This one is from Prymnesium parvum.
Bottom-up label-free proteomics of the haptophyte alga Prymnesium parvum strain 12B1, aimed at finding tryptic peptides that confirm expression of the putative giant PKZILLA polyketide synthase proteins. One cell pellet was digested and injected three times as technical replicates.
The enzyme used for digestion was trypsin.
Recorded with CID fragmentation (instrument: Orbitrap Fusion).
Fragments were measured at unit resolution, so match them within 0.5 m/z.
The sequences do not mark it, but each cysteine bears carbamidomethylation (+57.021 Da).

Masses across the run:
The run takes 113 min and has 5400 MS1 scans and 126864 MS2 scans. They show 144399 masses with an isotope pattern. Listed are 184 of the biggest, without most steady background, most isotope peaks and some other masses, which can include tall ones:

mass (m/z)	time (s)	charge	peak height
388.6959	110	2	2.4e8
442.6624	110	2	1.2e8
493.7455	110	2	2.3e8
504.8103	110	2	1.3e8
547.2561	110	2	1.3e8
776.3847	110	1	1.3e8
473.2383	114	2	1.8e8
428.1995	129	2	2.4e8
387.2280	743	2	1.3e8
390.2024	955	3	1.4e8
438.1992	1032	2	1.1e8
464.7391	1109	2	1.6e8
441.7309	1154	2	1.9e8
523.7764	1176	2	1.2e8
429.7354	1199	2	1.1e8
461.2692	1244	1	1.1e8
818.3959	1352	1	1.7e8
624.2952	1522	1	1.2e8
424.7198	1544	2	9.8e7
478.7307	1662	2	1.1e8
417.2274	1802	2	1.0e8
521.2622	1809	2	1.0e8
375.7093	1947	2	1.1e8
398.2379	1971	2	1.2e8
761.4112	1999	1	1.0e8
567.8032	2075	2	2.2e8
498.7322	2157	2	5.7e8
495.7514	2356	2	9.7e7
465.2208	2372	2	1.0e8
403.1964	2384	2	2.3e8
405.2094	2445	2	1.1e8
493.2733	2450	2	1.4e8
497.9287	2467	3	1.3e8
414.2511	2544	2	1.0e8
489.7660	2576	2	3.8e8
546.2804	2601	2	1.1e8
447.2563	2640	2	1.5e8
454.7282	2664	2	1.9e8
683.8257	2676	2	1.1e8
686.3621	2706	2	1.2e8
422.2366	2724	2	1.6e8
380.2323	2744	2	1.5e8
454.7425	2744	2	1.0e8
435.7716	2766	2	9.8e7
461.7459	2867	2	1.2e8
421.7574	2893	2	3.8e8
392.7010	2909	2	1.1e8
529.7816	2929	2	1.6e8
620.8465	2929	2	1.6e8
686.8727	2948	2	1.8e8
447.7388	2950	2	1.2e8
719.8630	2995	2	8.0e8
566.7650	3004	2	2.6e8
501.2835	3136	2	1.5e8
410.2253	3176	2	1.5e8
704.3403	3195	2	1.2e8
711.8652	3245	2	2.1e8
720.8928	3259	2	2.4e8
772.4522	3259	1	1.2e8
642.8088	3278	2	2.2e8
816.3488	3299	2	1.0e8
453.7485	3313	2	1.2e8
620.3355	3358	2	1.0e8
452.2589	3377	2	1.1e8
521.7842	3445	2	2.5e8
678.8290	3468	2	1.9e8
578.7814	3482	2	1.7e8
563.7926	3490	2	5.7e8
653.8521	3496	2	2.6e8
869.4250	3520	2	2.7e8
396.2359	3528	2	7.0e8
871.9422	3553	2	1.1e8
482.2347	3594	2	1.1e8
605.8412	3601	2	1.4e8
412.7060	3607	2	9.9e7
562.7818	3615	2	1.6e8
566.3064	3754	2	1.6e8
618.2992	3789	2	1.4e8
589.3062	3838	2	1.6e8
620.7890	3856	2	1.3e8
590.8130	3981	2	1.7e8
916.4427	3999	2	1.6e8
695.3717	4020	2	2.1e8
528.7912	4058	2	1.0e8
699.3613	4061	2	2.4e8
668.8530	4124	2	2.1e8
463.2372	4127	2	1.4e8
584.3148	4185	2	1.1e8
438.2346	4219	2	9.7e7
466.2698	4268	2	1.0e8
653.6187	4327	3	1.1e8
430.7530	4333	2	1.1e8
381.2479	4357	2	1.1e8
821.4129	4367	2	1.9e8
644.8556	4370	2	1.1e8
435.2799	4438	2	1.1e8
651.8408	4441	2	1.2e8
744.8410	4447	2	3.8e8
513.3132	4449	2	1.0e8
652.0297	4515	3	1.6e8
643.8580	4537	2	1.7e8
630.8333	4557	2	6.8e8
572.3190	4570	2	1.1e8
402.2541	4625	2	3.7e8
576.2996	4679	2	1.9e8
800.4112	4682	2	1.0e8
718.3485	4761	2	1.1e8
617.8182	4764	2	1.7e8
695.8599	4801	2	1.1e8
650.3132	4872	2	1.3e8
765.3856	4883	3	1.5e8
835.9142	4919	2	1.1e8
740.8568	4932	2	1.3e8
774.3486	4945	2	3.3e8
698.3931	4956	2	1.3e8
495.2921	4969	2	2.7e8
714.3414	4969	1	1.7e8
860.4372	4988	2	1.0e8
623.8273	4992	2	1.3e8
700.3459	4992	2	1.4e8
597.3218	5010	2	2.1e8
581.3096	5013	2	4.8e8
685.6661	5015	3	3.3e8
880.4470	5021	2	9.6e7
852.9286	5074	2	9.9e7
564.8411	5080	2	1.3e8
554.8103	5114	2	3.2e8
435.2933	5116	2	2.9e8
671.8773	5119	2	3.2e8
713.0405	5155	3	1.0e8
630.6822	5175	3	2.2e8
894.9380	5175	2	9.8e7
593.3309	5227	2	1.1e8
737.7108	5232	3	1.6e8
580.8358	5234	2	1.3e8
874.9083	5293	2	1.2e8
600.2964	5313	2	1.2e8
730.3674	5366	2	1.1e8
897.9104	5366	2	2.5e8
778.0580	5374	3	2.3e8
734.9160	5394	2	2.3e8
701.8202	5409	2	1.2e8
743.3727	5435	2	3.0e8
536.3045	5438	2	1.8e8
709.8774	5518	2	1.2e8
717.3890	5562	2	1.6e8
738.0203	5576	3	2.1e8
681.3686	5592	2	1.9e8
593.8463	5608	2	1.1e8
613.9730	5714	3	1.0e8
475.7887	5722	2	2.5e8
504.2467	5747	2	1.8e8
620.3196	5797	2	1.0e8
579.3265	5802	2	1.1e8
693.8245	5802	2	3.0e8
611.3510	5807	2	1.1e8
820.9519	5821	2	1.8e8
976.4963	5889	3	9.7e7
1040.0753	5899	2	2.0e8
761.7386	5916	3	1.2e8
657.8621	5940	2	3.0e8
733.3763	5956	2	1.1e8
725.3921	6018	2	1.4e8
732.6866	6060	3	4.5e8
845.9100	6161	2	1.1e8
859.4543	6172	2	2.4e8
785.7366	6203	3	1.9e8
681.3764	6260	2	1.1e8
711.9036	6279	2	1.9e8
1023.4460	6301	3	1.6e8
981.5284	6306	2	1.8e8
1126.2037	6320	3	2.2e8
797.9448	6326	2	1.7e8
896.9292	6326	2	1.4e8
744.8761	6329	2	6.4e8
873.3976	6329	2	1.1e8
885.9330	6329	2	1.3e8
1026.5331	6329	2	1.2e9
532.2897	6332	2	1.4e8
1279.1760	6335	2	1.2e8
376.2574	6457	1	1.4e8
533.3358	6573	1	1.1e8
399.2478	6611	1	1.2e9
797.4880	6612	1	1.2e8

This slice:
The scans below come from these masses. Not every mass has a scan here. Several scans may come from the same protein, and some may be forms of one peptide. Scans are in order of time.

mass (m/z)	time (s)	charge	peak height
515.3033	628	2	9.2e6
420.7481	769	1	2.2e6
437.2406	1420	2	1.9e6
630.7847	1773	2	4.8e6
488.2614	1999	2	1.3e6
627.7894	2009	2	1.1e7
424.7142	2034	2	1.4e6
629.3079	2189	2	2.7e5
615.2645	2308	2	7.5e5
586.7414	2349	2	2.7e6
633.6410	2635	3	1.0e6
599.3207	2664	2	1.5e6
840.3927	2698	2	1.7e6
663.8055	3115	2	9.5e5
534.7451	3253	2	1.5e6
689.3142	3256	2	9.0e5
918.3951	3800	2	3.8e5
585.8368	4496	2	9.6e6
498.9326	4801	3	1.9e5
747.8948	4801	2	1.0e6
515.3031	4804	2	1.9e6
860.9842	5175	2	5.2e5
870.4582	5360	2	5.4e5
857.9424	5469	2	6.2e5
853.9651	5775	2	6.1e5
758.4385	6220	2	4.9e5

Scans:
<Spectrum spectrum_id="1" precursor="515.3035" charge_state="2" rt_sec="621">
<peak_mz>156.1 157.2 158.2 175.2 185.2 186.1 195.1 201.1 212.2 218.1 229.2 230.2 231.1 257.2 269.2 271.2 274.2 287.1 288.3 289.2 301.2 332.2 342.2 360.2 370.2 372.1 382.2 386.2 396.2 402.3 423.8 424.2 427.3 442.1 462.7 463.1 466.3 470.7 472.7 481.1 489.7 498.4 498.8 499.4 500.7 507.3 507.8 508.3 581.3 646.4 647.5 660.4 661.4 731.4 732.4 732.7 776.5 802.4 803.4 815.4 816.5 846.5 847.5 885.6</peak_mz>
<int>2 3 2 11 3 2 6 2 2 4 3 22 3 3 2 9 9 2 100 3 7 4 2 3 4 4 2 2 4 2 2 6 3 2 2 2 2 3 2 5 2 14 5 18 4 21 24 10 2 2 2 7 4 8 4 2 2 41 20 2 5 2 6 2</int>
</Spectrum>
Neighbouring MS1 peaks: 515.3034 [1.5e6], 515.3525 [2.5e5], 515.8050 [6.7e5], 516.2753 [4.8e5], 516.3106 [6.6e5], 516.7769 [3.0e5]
Interpreted peaks: nothing assigned
Candidate peptides: no confident match

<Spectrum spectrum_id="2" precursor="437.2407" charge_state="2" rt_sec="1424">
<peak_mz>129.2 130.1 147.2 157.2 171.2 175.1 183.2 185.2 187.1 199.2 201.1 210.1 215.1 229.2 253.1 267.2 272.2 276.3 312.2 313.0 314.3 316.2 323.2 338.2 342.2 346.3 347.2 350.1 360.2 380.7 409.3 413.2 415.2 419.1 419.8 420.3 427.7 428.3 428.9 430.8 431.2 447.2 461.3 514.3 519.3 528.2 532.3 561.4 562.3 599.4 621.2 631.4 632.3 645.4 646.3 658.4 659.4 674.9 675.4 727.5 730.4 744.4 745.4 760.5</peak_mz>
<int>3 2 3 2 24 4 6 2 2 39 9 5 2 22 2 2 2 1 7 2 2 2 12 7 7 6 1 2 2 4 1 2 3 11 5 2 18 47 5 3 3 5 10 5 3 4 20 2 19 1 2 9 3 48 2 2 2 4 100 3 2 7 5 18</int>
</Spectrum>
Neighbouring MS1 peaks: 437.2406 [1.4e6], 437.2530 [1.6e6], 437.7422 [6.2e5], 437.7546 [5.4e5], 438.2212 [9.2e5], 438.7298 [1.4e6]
Interpreted peaks:
- y6+, 675.4
- precursor-H2O++, 428.3
- b2+, 199.2
- a2+, 171.2
- y2-NH3+, 229.2
- y5+, 562.3
- b3+, 312.2
- y3-H2O+, 342.2
- y6++, 338.2
- y4+, 447.2
- b5+, 514.3
- y1+, 175.1
- y6-NH3+, 658.4
- y3+, 360.2
- b4-H2O+, 409.3
Candidate peptides:
1. VVIDSNAR (fairly high, 95%)
From: Fungal lipase-type domain-containing protein (AB1Y20_021389, A0AB34JJM3)

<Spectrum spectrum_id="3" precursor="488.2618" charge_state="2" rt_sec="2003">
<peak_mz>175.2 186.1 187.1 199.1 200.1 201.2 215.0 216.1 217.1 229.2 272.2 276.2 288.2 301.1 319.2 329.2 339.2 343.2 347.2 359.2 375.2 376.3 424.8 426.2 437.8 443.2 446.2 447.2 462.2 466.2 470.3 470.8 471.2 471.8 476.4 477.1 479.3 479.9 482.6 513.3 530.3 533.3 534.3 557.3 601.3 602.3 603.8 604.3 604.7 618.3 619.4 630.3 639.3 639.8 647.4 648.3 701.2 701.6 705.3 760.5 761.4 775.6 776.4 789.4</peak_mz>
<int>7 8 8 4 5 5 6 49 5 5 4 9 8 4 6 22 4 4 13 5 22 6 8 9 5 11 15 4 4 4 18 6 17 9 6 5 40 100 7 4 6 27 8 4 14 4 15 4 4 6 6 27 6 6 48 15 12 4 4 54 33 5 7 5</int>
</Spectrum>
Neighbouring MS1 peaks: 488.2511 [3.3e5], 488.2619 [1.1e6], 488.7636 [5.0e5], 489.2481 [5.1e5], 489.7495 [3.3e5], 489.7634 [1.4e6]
Interpreted peaks:
- y7+, 760.5
- b2+, 216.1
- y6+, 647.4
- precursor-H2O++, 479.3
- y7+ iso1, 761.4
- y5+, 533.3
- y6-NH3+, 630.3
- y3+, 375.2
- b3+, 329.2
- y6+ iso1, 648.3
- y4+, 446.2
- b6+, 601.3
- b4+, 443.2
- b4-NH3+, 426.2
- y5+ iso1, 534.3
- y2+, 288.2
- y1+, 175.2
- y3+ iso1, 376.3
- b5+, 530.3
- y8++, 437.8
- b5-NH3+, 513.3
- b2-NH3+, 199.1
- b6+ iso1, 602.3
- y4+ iso1, 447.2
Candidate peptides:
1. TNLNSASLR (high, 99%)
From: Fungal lipase-type domain-containing protein (AB1Y20_021389, A0AB34JJM3)

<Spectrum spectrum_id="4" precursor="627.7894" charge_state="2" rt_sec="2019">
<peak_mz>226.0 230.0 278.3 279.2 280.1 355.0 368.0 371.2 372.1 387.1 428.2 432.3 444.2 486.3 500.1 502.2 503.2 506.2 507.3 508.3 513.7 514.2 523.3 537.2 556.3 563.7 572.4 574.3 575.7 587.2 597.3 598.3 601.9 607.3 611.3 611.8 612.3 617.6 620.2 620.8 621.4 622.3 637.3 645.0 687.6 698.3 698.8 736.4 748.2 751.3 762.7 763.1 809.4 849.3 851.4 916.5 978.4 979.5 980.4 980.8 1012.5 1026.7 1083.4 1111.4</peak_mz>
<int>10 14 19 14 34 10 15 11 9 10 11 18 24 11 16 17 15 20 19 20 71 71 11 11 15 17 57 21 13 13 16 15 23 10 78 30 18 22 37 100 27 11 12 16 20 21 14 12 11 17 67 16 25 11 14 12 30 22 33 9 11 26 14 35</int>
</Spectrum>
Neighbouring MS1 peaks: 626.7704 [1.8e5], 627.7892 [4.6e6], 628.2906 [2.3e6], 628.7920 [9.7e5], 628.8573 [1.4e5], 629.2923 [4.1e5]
Interpreted peaks: nothing assigned
Candidate peptides: not identified

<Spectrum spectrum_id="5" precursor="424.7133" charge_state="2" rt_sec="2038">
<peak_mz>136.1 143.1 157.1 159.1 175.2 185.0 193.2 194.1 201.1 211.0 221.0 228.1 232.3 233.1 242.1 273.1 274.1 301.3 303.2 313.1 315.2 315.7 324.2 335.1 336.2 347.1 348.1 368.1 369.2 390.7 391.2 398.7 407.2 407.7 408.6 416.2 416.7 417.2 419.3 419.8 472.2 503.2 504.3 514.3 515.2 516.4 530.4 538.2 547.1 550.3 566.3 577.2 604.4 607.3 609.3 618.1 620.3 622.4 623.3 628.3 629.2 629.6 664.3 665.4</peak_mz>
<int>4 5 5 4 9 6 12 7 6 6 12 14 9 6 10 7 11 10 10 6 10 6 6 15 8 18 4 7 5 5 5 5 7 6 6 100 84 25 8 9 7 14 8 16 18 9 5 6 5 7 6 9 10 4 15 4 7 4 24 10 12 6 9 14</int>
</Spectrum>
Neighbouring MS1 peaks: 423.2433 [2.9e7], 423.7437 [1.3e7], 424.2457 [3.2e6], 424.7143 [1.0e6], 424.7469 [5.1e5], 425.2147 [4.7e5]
Interpreted peaks: nothing assigned
Candidate peptides: no peptide assigned

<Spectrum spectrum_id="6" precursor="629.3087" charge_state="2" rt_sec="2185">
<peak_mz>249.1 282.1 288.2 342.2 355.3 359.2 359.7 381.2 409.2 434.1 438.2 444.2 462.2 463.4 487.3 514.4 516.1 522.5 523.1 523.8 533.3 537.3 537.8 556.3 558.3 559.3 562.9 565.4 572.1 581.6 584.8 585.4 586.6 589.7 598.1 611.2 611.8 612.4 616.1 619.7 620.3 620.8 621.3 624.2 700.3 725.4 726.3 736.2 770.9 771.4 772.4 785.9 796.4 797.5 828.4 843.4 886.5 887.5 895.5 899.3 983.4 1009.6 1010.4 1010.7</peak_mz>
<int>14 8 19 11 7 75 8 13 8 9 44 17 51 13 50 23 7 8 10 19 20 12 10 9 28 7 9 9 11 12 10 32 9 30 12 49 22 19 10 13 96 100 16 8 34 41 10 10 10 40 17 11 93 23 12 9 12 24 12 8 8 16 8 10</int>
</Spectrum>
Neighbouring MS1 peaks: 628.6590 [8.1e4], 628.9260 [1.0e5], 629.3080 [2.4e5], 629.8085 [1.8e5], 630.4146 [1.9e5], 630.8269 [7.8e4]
Interpreted peaks:
- precursor-H2O++, 620.3
- y7+, 796.4
- b4+, 462.2
- y3+, 438.2
- y6+, 725.4
- y7+ iso1, 797.5
- b5+, 533.3
- b4-H2O+, 444.2
- y9+, 1009.6
- b2+, 249.1
- b4+ iso1, 463.4
- y8+, 895.5
- y4+, 537.3
- y6+ iso1, 726.3
- y9+ iso1, 1010.4
- b9+, 983.4
- b5-NH3+, 516.1
Candidate peptides:
1. M[Oxidation]TNVATSVYQK (fairly high, 90%)

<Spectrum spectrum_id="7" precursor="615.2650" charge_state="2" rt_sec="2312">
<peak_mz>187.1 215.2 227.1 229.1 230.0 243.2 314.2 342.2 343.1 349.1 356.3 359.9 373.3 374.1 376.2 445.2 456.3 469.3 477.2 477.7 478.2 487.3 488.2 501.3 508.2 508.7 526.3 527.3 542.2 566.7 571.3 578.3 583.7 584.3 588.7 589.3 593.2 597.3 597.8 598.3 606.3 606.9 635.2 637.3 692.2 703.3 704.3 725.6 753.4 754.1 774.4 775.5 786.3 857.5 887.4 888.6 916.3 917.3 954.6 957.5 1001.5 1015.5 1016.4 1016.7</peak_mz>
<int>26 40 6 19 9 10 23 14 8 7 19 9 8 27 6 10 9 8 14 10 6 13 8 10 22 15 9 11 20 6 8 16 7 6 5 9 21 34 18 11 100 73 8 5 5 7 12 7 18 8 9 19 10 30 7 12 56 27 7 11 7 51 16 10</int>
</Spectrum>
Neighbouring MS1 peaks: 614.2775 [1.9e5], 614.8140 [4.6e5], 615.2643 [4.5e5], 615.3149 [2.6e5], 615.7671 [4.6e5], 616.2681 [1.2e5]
Interpreted peaks:
- precursor-H2O++, 606.3
- y8+, 916.3
- y9+, 1015.5
- b2+, 215.2
- y8+ iso1, 917.3
- a2+ or y2-NH3+, 187.1
- b3+, 314.2
- y9++, 508.2
- y6+, 593.2
- y7+, 753.4
- y9+ iso1, 1016.4
- b4+, 477.2
- y4+, 376.2
- b5+, 637.3
Candidate peptides:
1. TLVYCGCGDGK (high, 99%)
From: Uncharacterized protein (AB1Y20_008400, A0AB34IT06)

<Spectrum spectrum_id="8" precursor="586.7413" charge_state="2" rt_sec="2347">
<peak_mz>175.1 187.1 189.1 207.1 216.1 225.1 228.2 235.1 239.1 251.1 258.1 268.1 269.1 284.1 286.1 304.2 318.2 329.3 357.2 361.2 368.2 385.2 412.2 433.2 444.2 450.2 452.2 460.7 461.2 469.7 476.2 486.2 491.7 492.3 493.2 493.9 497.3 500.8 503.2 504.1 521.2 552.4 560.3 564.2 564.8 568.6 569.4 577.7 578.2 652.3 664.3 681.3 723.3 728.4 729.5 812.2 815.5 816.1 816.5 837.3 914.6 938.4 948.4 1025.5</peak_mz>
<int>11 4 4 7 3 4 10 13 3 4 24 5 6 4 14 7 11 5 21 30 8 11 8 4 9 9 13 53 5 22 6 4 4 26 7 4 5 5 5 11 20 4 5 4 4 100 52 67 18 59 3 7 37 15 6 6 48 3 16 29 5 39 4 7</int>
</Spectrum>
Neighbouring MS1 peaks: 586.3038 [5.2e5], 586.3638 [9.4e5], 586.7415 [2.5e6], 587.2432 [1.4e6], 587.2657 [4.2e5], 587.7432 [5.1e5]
Interpreted peaks:
- precursor-H2O++, 577.7
- y5+, 723.3
- b3-H2O+, 361.2
- y2-H2O+, 286.1
- y1+, 175.1
- b4+, 450.2
- y2+, 304.2
- y4+, 560.3
Candidate peptides:
1. CM[Oxidation]AAYQQER (very low, 30%)
2. anything else (medium, 70%)
From: TauD/TfdA-like domain-containing protein (AB1Y20_005858, A0AB34J006), if the peptide is right

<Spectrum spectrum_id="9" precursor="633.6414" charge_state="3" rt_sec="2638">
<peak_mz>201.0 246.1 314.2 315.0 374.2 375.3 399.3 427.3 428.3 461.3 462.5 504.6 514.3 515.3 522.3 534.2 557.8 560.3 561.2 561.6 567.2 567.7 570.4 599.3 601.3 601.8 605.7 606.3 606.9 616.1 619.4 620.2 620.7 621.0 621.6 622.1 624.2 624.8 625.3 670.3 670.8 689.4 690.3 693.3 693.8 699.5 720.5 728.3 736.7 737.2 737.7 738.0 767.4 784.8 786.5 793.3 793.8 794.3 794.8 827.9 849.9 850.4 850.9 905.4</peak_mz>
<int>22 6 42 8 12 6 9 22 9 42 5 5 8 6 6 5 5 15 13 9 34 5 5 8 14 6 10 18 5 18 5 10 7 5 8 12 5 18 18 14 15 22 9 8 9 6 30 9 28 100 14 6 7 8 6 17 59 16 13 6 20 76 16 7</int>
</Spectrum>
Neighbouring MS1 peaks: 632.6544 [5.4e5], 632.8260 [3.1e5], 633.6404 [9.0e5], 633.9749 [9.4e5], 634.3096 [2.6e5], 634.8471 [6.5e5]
Interpreted peaks:
- y14++, 737.2
- y15++, 793.8
- b3+, 314.2
- y4+, 461.3
- y16+++, 567.2
- y6+, 689.4
- b2+, 201.0
- b4+, 427.3
- y16++, 849.9
- b12++, 606.3
- b13++, 670.8
- y5+, 560.3
- y11++, 601.3
- y3+, 374.2
- a4+, 399.3
- y6+ iso1, 690.3
- y13++, 693.8
- b5+, 514.3
- y8+, 905.4
- b8+, 786.5
- b7+, 699.5
- y2+, 246.1
Candidate peptides:
1. AELLSQGSAHSEEVSQAR (high, 99%)
From: Uncharacterized protein (AB1Y20_008400, A0AB34IT06)

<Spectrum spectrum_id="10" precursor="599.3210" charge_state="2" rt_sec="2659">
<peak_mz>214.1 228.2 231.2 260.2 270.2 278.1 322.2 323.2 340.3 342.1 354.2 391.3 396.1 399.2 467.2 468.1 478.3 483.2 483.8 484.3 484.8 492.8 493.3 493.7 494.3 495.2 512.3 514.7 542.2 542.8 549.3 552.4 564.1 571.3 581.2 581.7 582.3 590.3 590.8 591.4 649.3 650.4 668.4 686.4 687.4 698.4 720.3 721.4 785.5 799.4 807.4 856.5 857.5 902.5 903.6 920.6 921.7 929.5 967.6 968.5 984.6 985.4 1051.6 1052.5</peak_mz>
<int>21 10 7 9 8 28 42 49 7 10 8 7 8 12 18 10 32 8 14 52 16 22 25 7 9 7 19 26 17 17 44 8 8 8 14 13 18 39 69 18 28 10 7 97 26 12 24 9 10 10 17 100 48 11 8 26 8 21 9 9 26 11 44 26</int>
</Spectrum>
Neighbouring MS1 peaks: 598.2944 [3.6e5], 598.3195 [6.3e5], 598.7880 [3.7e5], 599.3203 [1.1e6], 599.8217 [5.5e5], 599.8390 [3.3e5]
Interpreted peaks:
- y8+, 856.5
- y6+, 686.4
- y8+ iso1, 857.5
- y5+, 549.3
- b11+, 1051.6
- precursor-H2O++, 590.3
- y4+, 478.3
- y2+, 278.1
- b7+, 649.3
- y9+, 984.6
- y6+ iso1, 687.4
- b11+ iso1, 1052.5
- b10+, 920.6
- b8+, 720.3
- y9++, 492.8
- b3+, 214.1
- b6+, 512.3
- b9+, 807.4
- b5+, 399.2
- y9+ iso1, 985.4
- b10-H2O+, 902.5
- y7+, 799.4
- b7+ iso1, 650.4
- b4+, 342.1
- b8+ iso1, 721.4
- y2-H2O+, 260.2
- b10+ iso1, 921.7
- b10-H2O+ iso1, 903.6
- y11++, 571.3
- y3+, 391.3
- y6-H2O+, 668.4
Candidate peptides:
1. GGVQGIHASIMK (high, 99%)
From: Branched-chain-amino-acid transaminase (AB1Y20_004590, A0AB34IZP2)

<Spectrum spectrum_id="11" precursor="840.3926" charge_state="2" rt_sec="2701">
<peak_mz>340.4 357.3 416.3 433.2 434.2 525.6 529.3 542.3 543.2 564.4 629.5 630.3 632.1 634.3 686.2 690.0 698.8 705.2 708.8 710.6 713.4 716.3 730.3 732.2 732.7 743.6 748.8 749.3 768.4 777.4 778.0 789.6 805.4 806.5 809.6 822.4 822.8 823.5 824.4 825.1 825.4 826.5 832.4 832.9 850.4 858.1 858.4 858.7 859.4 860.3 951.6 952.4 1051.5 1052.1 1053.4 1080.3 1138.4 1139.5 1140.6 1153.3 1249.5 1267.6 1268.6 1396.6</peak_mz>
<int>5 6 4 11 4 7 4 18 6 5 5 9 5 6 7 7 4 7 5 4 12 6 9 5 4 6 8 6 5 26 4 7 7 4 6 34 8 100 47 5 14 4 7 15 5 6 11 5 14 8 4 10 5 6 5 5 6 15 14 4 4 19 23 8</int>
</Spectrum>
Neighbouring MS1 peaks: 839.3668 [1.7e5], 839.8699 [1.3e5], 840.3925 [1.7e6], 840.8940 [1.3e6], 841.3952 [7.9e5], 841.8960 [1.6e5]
Interpreted peaks:
- y6+, 822.4
- b5+, 542.3
- b7-NH3+, 713.4
- b8+, 858.4
- y3+, 433.2
- b7+, 730.3
- y6-NH3+, 805.4
- y9+, 1138.4
- b5+ iso1, 543.2
- y8+, 1051.5
- y3-NH3+, 416.3
- y10-NH3+, 1249.5
- y6-NH3+ iso1, 806.5
- y3+ iso1, 434.2
Candidate peptides:
1. SVVQQSTQPYEEER (fairly high, 90%)
From: Tubby C-terminal domain-containing protein (AB1Y20_006407, A0AB34J4Q4)

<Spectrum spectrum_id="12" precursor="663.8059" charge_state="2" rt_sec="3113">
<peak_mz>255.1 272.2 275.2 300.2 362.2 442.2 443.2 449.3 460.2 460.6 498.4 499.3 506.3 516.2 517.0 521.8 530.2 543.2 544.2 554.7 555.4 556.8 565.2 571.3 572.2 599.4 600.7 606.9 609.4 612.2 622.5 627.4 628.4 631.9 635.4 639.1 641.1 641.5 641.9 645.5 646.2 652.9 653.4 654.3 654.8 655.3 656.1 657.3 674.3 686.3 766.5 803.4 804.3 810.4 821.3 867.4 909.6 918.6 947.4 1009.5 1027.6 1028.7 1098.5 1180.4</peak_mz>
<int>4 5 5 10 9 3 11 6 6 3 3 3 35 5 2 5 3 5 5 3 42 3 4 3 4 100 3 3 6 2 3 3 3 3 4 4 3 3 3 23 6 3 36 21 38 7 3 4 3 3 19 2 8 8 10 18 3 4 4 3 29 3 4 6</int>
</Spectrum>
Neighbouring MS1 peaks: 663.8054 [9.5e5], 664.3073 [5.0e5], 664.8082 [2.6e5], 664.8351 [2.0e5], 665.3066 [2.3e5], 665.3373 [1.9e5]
Interpreted peaks:
- precursor-H2O++, 654.8
- y7+, 653.4
- y6+, 506.3
- y10+, 1027.6
- y8+, 766.5
- y9+, 867.4
- b5-NH3+, 443.2
- b4+, 300.2
- b8+, 821.3
- y4+, 362.2
- b8-NH3+, 804.3
- b13+, 1180.4
- b5+, 460.2
- y5+, 449.3
- b6-H2O+, 543.2
- y3+, 275.2
- a4+, 272.2
- y11+, 1098.5
- b10-H2O+, 947.4
- b7-NH3+, 657.3
- b7+, 674.3
- y10-H2O+, 1009.5
- y10+ iso1, 1028.7
- b5-H2O+, 442.2
- b8-H2O+, 803.4
Candidate peptides:
1. GGNACTLFGSSGAK (high, 99%)
From: Fungal lipase-type domain-containing protein (AB1Y20_021389, A0AB34JJM3)

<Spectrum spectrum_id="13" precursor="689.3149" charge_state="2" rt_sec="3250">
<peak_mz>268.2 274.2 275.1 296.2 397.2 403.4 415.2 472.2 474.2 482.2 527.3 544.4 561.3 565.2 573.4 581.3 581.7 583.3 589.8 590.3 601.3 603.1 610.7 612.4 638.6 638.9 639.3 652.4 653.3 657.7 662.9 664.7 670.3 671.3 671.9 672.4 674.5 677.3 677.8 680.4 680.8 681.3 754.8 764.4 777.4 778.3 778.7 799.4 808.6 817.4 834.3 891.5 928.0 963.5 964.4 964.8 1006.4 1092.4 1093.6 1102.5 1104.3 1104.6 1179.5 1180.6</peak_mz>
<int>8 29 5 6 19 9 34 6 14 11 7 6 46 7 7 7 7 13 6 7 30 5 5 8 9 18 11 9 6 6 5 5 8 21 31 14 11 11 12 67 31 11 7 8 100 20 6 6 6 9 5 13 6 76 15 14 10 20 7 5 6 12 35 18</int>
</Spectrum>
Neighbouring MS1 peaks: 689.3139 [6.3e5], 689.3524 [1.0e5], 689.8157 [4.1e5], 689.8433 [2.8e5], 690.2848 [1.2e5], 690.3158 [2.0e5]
Interpreted peaks:
- y7+, 777.4
- y8+, 963.5
- precursor-H2O++, 680.4
- y5+, 561.3
- y10+, 1179.5
- b4+, 415.2
- b5+, 601.3
- y2+, 274.2
- y9+, 1092.4
- y7+ iso1, 778.3
- b4-H2O+, 397.2
- y11++, 638.9
- y10+ iso1, 1180.6
- y8+ iso1, 964.4
- y4+, 474.2
- b5-H2O+, 583.3
- y8++, 482.2
- b7+, 817.4
- y3+, 403.4
- b6-H2O+, 670.3
- b3-H2O+, 268.2
- y10-H2O++, 581.3
- y9+ iso1, 1093.6
- y10++, 590.3
- b7-H2O+, 799.4
- y5-NH3+, 544.4
Candidate peptides:
1. TPSEWSESAEVR (high, 99%)
From: BolA-like protein (AB1Y20_020878, A0AB34JY67)

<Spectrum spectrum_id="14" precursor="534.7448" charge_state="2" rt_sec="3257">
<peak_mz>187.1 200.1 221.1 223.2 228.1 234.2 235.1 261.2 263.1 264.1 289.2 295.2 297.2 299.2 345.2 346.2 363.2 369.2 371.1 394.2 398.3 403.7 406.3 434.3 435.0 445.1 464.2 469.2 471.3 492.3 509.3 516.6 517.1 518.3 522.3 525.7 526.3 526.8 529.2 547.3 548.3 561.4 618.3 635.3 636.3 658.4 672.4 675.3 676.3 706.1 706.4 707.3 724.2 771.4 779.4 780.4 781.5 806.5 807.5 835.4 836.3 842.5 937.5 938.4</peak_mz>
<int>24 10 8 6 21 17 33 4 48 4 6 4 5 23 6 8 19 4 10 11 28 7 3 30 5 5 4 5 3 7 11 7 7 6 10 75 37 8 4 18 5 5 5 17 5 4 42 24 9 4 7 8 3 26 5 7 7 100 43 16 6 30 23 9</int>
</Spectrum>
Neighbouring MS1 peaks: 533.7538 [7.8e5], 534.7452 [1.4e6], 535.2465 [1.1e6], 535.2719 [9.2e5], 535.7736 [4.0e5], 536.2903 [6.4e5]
Interpreted peaks:
- y7+, 806.5
- precursor-H2O++, 525.7
- b2+, 263.1
- y7+ iso1, 807.5
- a2+, 235.1
- y4+, 434.3
- y6+, 675.3
- y8+, 937.5
- y3+, 363.2
- y5+, 547.3
- y2+, 234.2
- b5+, 635.3
- b7+, 835.4
- b3+, 394.2
- b4+, 522.3
- y8+ iso1, 938.4
- y6+ iso1, 676.3
- y3-NH3+, 346.2
- b6+, 706.4
- b7+ iso1, 836.3
- y3-H2O+, 345.2
- b5+ iso1, 636.3
- y8++, 469.2
- y5+ iso1, 548.3
- b5-NH3+, 618.3
- y6-NH3+, 658.4
Candidate peptides:
1. MMMQIAESK (high, 99%)
From: Branched-chain-amino-acid transaminase (AB1Y20_004590, A0AB34IZP2)

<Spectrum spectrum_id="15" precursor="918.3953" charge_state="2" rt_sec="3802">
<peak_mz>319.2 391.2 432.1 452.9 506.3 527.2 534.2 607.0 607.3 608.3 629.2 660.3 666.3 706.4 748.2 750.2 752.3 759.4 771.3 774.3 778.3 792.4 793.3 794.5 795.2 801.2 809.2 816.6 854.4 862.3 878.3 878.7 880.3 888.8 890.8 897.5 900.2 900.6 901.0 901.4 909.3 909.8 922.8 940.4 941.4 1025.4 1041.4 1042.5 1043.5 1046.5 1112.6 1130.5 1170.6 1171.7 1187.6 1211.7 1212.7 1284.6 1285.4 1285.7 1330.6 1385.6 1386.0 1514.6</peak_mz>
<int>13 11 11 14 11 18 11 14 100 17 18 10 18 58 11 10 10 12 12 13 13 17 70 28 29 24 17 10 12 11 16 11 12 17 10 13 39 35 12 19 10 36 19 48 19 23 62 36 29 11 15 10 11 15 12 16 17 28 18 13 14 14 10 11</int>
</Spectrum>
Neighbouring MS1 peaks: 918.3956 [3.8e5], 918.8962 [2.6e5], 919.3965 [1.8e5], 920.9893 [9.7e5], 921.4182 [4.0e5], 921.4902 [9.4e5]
Interpreted peaks:
- y5+, 607.3
- y7+, 793.3
- y9+, 1041.4
- y6+, 706.4
- y8+, 940.4
- y9+ iso1, 1042.5
- precursor-H2O++, 909.8
- y11+, 1284.6
- y7+ iso1, 794.5
- b9-H2O+, 1025.4
- y8+ iso1, 941.4
- b6+, 666.3
- y5+ iso1, 608.3
- y12+, 1385.6
- b12+, 1330.6
- b7-NH3+, 778.3
- y4+, 506.3
- y3+, 391.2
- y10+, 1170.6
- b5-H2O+, 534.2
- y13+ or b14-H2O+, 1514.6
- b10+, 1130.5
Candidate peptides:
1. AYSETNETFSVTDSER (high, 99%)
From: Tubby C-terminal domain-containing protein (AB1Y20_006407, A0AB34J4Q4)

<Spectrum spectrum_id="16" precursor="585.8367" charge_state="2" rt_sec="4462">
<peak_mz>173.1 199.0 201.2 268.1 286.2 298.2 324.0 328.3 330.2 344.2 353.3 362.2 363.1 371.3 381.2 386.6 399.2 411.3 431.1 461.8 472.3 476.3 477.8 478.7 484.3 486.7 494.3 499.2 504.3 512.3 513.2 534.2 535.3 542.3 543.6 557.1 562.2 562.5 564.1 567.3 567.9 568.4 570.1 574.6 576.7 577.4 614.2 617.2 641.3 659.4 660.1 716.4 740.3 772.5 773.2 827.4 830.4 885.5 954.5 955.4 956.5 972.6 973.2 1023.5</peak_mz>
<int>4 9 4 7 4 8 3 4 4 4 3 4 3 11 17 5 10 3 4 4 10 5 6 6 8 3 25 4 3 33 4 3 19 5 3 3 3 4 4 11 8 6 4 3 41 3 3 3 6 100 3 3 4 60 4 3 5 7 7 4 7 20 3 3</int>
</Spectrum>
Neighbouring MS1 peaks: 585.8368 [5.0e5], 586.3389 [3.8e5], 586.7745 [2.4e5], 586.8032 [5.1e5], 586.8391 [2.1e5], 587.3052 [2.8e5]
Interpreted peaks:
- y6+, 659.4
- y7+, 772.5
- precursor-H2O++, 576.7
- b5+, 512.3
- b5-H2O+, 494.3
- y9+, 972.6
- y10++, 535.3
- b4-H2O+, 381.2
- a4+, 371.3
- b4+, 399.2
- b2+, 199.0
- a5+, 484.3
- y9-H2O+, 954.5
- y8+, 885.5
- b3-H2O+, 268.1
- y6-H2O+, 641.3
- y3+, 362.2
- y3-H2O+, 344.2
- b3+, 286.2
- b5+ iso1, 513.2
- y9-H2O+ iso1, 955.4
Candidate peptides:
1. TPSILPSITNK (high, 99%)
From: Branched-chain-amino-acid transaminase (AB1Y20_004590, A0AB34IZP2)

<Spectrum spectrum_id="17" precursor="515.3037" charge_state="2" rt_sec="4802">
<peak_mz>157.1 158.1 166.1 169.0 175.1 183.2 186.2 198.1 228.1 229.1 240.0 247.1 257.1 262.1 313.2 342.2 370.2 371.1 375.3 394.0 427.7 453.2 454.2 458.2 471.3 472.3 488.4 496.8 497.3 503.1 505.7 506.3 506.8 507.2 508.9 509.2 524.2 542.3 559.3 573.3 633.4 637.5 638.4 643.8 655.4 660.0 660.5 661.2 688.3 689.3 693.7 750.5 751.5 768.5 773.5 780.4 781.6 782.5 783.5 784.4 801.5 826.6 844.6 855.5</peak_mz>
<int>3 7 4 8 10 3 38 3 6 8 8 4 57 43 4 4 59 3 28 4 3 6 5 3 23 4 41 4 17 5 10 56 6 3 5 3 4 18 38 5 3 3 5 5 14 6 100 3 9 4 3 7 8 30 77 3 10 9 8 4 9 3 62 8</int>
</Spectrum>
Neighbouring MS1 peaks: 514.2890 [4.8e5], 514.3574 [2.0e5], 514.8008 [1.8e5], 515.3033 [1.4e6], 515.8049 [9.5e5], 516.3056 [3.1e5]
Interpreted peaks:
- y6+, 660.5
- y7+, 773.5
- y8+, 844.6
- b4+, 370.2
- b3+, 257.1
- precursor-H2O++, 506.3
- y2+, 262.1
- y4+, 488.4
- y5+, 559.3
- b2+, 186.2
- b8+, 768.5
- y3+, 375.3
- b5+, 471.3
- b6+, 542.3
- b7+, 655.4
- y1+, 175.1
- a3+, 229.1
- b3-NH3+, 240.0
- b8-NH3+, 751.5
- b2-NH3+, 169.0
- b9+, 855.5
- b8-H2O+, 750.5
- b5-H2O+, 453.2
- b7-NH3+, 638.4
- a4+, 342.2
- b5+ iso1, 472.3
- y8-H2O+, 826.6
- b4+ iso1, 371.1
- y1-H2O+, 157.1
Candidate peptides:
1. NAALTAILSR (high, 99%)
From: Ubiquitin-like domain-containing protein (AB1Y20_000562, A0AB34K5P3)

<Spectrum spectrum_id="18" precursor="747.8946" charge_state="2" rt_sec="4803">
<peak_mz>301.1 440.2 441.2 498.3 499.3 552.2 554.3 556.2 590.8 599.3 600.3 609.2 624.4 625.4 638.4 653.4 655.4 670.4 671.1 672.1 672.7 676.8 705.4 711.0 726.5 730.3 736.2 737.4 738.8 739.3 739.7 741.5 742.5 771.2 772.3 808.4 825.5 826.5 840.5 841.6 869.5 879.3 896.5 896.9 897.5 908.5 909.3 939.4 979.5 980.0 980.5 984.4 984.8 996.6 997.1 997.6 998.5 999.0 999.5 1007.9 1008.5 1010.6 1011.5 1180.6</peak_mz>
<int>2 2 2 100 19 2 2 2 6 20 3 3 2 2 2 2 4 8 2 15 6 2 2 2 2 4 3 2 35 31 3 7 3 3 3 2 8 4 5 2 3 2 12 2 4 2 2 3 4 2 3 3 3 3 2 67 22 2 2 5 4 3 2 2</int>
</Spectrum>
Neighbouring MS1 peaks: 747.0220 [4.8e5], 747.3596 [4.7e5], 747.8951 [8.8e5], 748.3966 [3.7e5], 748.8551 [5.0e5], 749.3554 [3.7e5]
Interpreted peaks:
- y4+, 498.3
- b11+, 997.6
- precursor-H2O++, 738.8
- b11+ iso1, 998.5
- y5+, 599.3
- y4+ iso1, 499.3
- b10+, 896.5
- b9+, 825.5
- y6+, 670.4
- y7+, 741.5
- y8+, 840.5
- b9+ iso1, 826.5
- b7+, 655.4
- b11-H2O+, 979.5
- y10+, 1010.6
- y5+ iso1, 600.3
- y7+ iso1, 742.5
- y10+ iso1, 1011.5
- b7-NH3+, 638.4
- y6-NH3+, 653.4
- b9-NH3+, 808.4
- a8+, 726.5
- b8-NH3+, 737.4
- y8+ iso1, 841.6
- b3+, 301.1
Candidate peptides:
1. NDALAAVVAATPPER (high, 99%)
From: Uncharacterized protein (AB1Y20_018856, A0AB34JQX4)

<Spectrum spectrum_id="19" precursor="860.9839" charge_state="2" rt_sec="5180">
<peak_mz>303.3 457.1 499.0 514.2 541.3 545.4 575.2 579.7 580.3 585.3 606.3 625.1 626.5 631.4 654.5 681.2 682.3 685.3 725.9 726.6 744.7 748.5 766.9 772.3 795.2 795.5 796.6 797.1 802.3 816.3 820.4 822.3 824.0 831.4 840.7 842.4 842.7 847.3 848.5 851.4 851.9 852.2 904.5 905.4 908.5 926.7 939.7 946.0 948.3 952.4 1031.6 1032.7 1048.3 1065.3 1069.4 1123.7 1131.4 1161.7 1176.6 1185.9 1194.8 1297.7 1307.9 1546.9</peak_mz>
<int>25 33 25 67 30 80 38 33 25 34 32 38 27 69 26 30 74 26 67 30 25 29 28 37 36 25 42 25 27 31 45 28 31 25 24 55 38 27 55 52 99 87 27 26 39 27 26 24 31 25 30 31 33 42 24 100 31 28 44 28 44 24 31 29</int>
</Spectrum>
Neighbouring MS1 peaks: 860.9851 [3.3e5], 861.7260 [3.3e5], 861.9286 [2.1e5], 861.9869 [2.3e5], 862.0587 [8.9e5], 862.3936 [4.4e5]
Interpreted peaks:
- y10+, 1123.7
- precursor-H2O++, 851.9
- y5+, 545.4
- y6+, 682.3
- b11+, 1176.6
- y11+, 1194.8
- y8+, 908.5
- y12+, 1307.9
- b15+, 1546.9
- b9+, 926.7
- b7+, 685.3
- y12++, 654.5
- b6-H2O+, 580.3
- y7+, 795.5
Candidate peptides:
1. ATQLLASQILHGEALR (high, 99%)
From: Vacuolar protein sorting-associated protein 51 homolog (AB1Y20_016663, A0AB34IBC8)

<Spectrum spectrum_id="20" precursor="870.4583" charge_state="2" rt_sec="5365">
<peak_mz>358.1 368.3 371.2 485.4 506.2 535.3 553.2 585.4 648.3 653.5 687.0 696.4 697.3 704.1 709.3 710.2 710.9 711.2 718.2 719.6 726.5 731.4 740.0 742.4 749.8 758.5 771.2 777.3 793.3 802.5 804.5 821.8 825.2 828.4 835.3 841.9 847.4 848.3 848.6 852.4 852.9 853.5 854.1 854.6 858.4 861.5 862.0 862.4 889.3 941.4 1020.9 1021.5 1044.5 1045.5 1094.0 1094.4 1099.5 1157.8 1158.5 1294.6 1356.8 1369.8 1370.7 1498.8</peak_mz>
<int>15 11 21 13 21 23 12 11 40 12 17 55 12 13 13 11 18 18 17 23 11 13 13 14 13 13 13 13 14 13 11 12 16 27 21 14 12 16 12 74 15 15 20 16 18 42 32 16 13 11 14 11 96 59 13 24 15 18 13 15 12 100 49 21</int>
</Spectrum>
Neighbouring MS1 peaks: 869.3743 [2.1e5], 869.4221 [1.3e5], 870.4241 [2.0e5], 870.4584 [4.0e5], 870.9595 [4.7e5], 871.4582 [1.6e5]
Interpreted peaks:
- y13+, 1369.8
- y10+, 1044.5
- y10+ iso1, 1045.5
- b6+, 696.4
- y13+ iso1, 1370.7
- precursor-H2O++, 861.5
- y6+, 648.3
- y7+, 719.6
- y5+, 535.3
- b3+, 371.2
- y14+, 1498.8
- y11+, 1157.8
- y8+, 848.6
- b6+ iso1, 697.3
- b9+, 1021.5
Candidate peptides:
1. LQEPDLPVEALGTTTR (high, 99%)
From: Vacuolar protein sorting-associated protein 51 homolog (AB1Y20_016663, A0AB34IBC8)

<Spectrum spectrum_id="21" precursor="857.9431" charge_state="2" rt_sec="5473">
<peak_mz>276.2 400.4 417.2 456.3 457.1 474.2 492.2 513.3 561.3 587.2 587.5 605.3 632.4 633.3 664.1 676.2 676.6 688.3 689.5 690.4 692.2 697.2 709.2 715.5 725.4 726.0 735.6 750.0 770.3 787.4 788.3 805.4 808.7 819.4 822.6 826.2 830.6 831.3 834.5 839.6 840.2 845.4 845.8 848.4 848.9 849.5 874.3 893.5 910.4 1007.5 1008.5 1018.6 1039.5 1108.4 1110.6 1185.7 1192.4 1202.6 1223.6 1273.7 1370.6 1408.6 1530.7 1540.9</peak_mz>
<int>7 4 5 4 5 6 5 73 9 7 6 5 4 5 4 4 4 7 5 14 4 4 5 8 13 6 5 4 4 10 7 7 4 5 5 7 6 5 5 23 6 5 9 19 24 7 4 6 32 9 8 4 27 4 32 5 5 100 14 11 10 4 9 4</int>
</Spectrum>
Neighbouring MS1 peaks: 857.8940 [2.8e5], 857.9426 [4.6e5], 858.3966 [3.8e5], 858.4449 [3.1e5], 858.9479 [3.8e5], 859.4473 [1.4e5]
Interpreted peaks: nothing assigned
Candidate peptides: no peptide assigned

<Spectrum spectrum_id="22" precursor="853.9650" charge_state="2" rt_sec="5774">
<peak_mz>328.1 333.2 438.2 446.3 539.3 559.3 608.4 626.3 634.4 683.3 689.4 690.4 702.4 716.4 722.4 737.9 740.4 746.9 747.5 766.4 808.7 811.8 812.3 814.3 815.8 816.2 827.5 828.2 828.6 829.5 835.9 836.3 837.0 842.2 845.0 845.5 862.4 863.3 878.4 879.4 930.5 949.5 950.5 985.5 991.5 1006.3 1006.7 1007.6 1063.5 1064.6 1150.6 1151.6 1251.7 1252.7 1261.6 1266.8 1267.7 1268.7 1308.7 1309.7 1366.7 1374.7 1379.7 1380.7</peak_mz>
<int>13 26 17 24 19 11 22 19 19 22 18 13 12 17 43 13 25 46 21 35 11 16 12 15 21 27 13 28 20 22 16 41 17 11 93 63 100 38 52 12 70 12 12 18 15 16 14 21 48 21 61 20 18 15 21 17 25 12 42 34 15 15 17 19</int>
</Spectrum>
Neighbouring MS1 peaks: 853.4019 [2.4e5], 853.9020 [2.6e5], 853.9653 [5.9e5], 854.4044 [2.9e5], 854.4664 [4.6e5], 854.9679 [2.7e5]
Interpreted peaks:
- precursor-H2O++, 845.0
- y11+, 1150.6
- y10+, 1063.5
- y15++, 746.9
- y6+, 722.4
- y13+, 1308.7
- y13+ iso1, 1309.7
- y3+, 333.2
- b9-H2O+, 740.4
- y4+, 446.3
- b8-H2O+, 683.3
- y10+ iso1, 1064.6
- b13+, 1261.6
- y11+ iso1, 1151.6
- b7-H2O+, 626.3
- b6-H2O+, 539.3
- y12+, 1251.7
- b11+, 985.5
- y14+, 1379.7
- b5-H2O+, 438.2
- y12+ iso1, 1252.7
- b14+, 1374.7
- y9+, 1006.7
- b3+, 328.1
- y8+, 949.5
- y5+, 559.3
Candidate peptides:
1. TLLAGTSGGNIYLLDAK (high, 99%)
From: Uncharacterized protein (AB1Y20_008400, A0AB34IT06)

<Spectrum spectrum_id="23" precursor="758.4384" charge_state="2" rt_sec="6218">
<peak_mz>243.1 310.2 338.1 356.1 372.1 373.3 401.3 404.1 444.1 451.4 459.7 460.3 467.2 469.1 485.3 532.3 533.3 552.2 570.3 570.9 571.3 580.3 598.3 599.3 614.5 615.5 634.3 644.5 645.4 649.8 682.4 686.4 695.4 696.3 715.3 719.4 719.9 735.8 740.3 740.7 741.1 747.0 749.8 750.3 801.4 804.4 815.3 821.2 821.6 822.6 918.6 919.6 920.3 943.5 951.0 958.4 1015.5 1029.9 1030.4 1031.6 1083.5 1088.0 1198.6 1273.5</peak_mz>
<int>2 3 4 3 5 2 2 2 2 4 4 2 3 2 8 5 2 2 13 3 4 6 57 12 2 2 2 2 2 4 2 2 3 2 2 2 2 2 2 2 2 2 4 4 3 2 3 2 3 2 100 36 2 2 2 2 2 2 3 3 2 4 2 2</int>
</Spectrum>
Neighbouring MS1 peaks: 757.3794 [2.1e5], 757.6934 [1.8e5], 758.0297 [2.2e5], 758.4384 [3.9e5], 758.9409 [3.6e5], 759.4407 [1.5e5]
Interpreted peaks:
- y8+, 918.6
- b5+, 598.3
- y8+ iso1, 919.6
- a5+, 570.3
- b5+ iso1, 599.3
- b4+, 485.3
- b5-H2O+, 580.3
- b3-H2O+, 338.1
- y8++, 459.7
- b6+, 695.4
- y9+, 1031.6
- b4-H2O+, 467.2
- b3+, 356.1
- y7+, 821.6
- y7-NH3+, 804.4
- y7+ iso1, 822.6
- b6+ iso1, 696.3
- y3+, 401.3
Candidate peptides:
1. LLEELPPPPELLR (high, 99%)
From: Vacuolar protein sorting-associated protein 51 homolog (AB1Y20_016663, A0AB34IBC8)

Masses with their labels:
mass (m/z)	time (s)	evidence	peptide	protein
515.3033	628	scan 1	no label	-
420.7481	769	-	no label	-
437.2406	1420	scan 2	VVIDSNAR	Fungal lipase-type domain-containing protein (A0AB34JJM3)
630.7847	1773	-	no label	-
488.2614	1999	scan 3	TNLNSASLR	Fungal lipase-type domain-containing protein (A0AB34JJM3)
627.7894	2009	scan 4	no label	-
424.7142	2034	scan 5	no label	-
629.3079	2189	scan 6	M[Oxidation]TNVATSVYQK	-
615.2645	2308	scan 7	TLVYCGCGDGK	Uncharacterized protein (A0AB34IT06)
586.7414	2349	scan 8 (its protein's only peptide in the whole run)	CM[Oxidation]AAYQQER (only a guess)	TauD/TfdA-like domain-containing protein (A0AB34J006), if the peptide is right (rests on one peptide)
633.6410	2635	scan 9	AELLSQGSAHSEEVSQAR	Uncharacterized protein (A0AB34IT06)
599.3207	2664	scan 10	GGVQGIHASIMK	Branched-chain-amino-acid transaminase (A0AB34IZP2)
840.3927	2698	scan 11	SVVQQSTQPYEEER	Tubby C-terminal domain-containing protein (A0AB34J4Q4)
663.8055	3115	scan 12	GGNACTLFGSSGAK	Fungal lipase-type domain-containing protein (A0AB34JJM3)
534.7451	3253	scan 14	MMMQIAESK	Branched-chain-amino-acid transaminase (A0AB34IZP2)
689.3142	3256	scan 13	TPSEWSESAEVR	BolA-like protein (A0AB34JY67)
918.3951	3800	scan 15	AYSETNETFSVTDSER	Tubby C-terminal domain-containing protein (A0AB34J4Q4)
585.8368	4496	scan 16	TPSILPSITNK	Branched-chain-amino-acid transaminase (A0AB34IZP2)
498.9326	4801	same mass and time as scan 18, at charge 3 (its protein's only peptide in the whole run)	NDALAAVVAATPPER	Uncharacterized protein (A0AB34JQX4) (rests on one peptide)
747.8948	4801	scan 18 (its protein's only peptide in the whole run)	NDALAAVVAATPPER	Uncharacterized protein (A0AB34JQX4) (rests on one peptide)
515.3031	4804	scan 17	NAALTAILSR	Ubiquitin-like domain-containing protein (A0AB34K5P3)
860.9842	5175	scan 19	ATQLLASQILHGEALR	Vacuolar protein sorting-associated protein 51 homolog (A0AB34IBC8)
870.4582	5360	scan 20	LQEPDLPVEALGTTTR	Vacuolar protein sorting-associated protein 51 homolog (A0AB34IBC8)
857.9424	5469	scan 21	no label	-
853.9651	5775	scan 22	TLLAGTSGGNIYLLDAK	Uncharacterized protein (A0AB34IT06)
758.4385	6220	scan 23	LLEELPPPPELLR	Vacuolar protein sorting-associated protein 51 homolog (A0AB34IBC8)

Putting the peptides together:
- Scans 2, 3 and 12: 3 peptides of Fungal lipase-type domain-containing protein (AB1Y20_021389, A0AB34JJM3). These scans cover residues 200-221 and 667-675 of its 801 residues.
- Scans 7, 9 and 22: 3 peptides of Uncharacterized protein (AB1Y20_008400, A0AB34IT06). These scans cover residues 282-292, 326-342 and 632-649 of its 675 residues.
- Scans 10, 14 and 16: 3 peptides of Branched-chain-amino-acid transaminase (AB1Y20_004590, A0AB34IZP2). These scans cover residues 215-226 and 296-315 of its 392 residues.
- Scans 11 and 15: 2 peptides of Tubby C-terminal domain-containing protein (AB1Y20_006407, A0AB34J4Q4). These scans cover residues 167-196 of its 472 residues.
- Scans 19, 20 and 23: 3 peptides of Vacuolar protein sorting-associated protein 51 homolog (AB1Y20_016663, A0AB34IBC8). These scans cover residues 206-221, 358-370 and 598-613 of its 763 residues.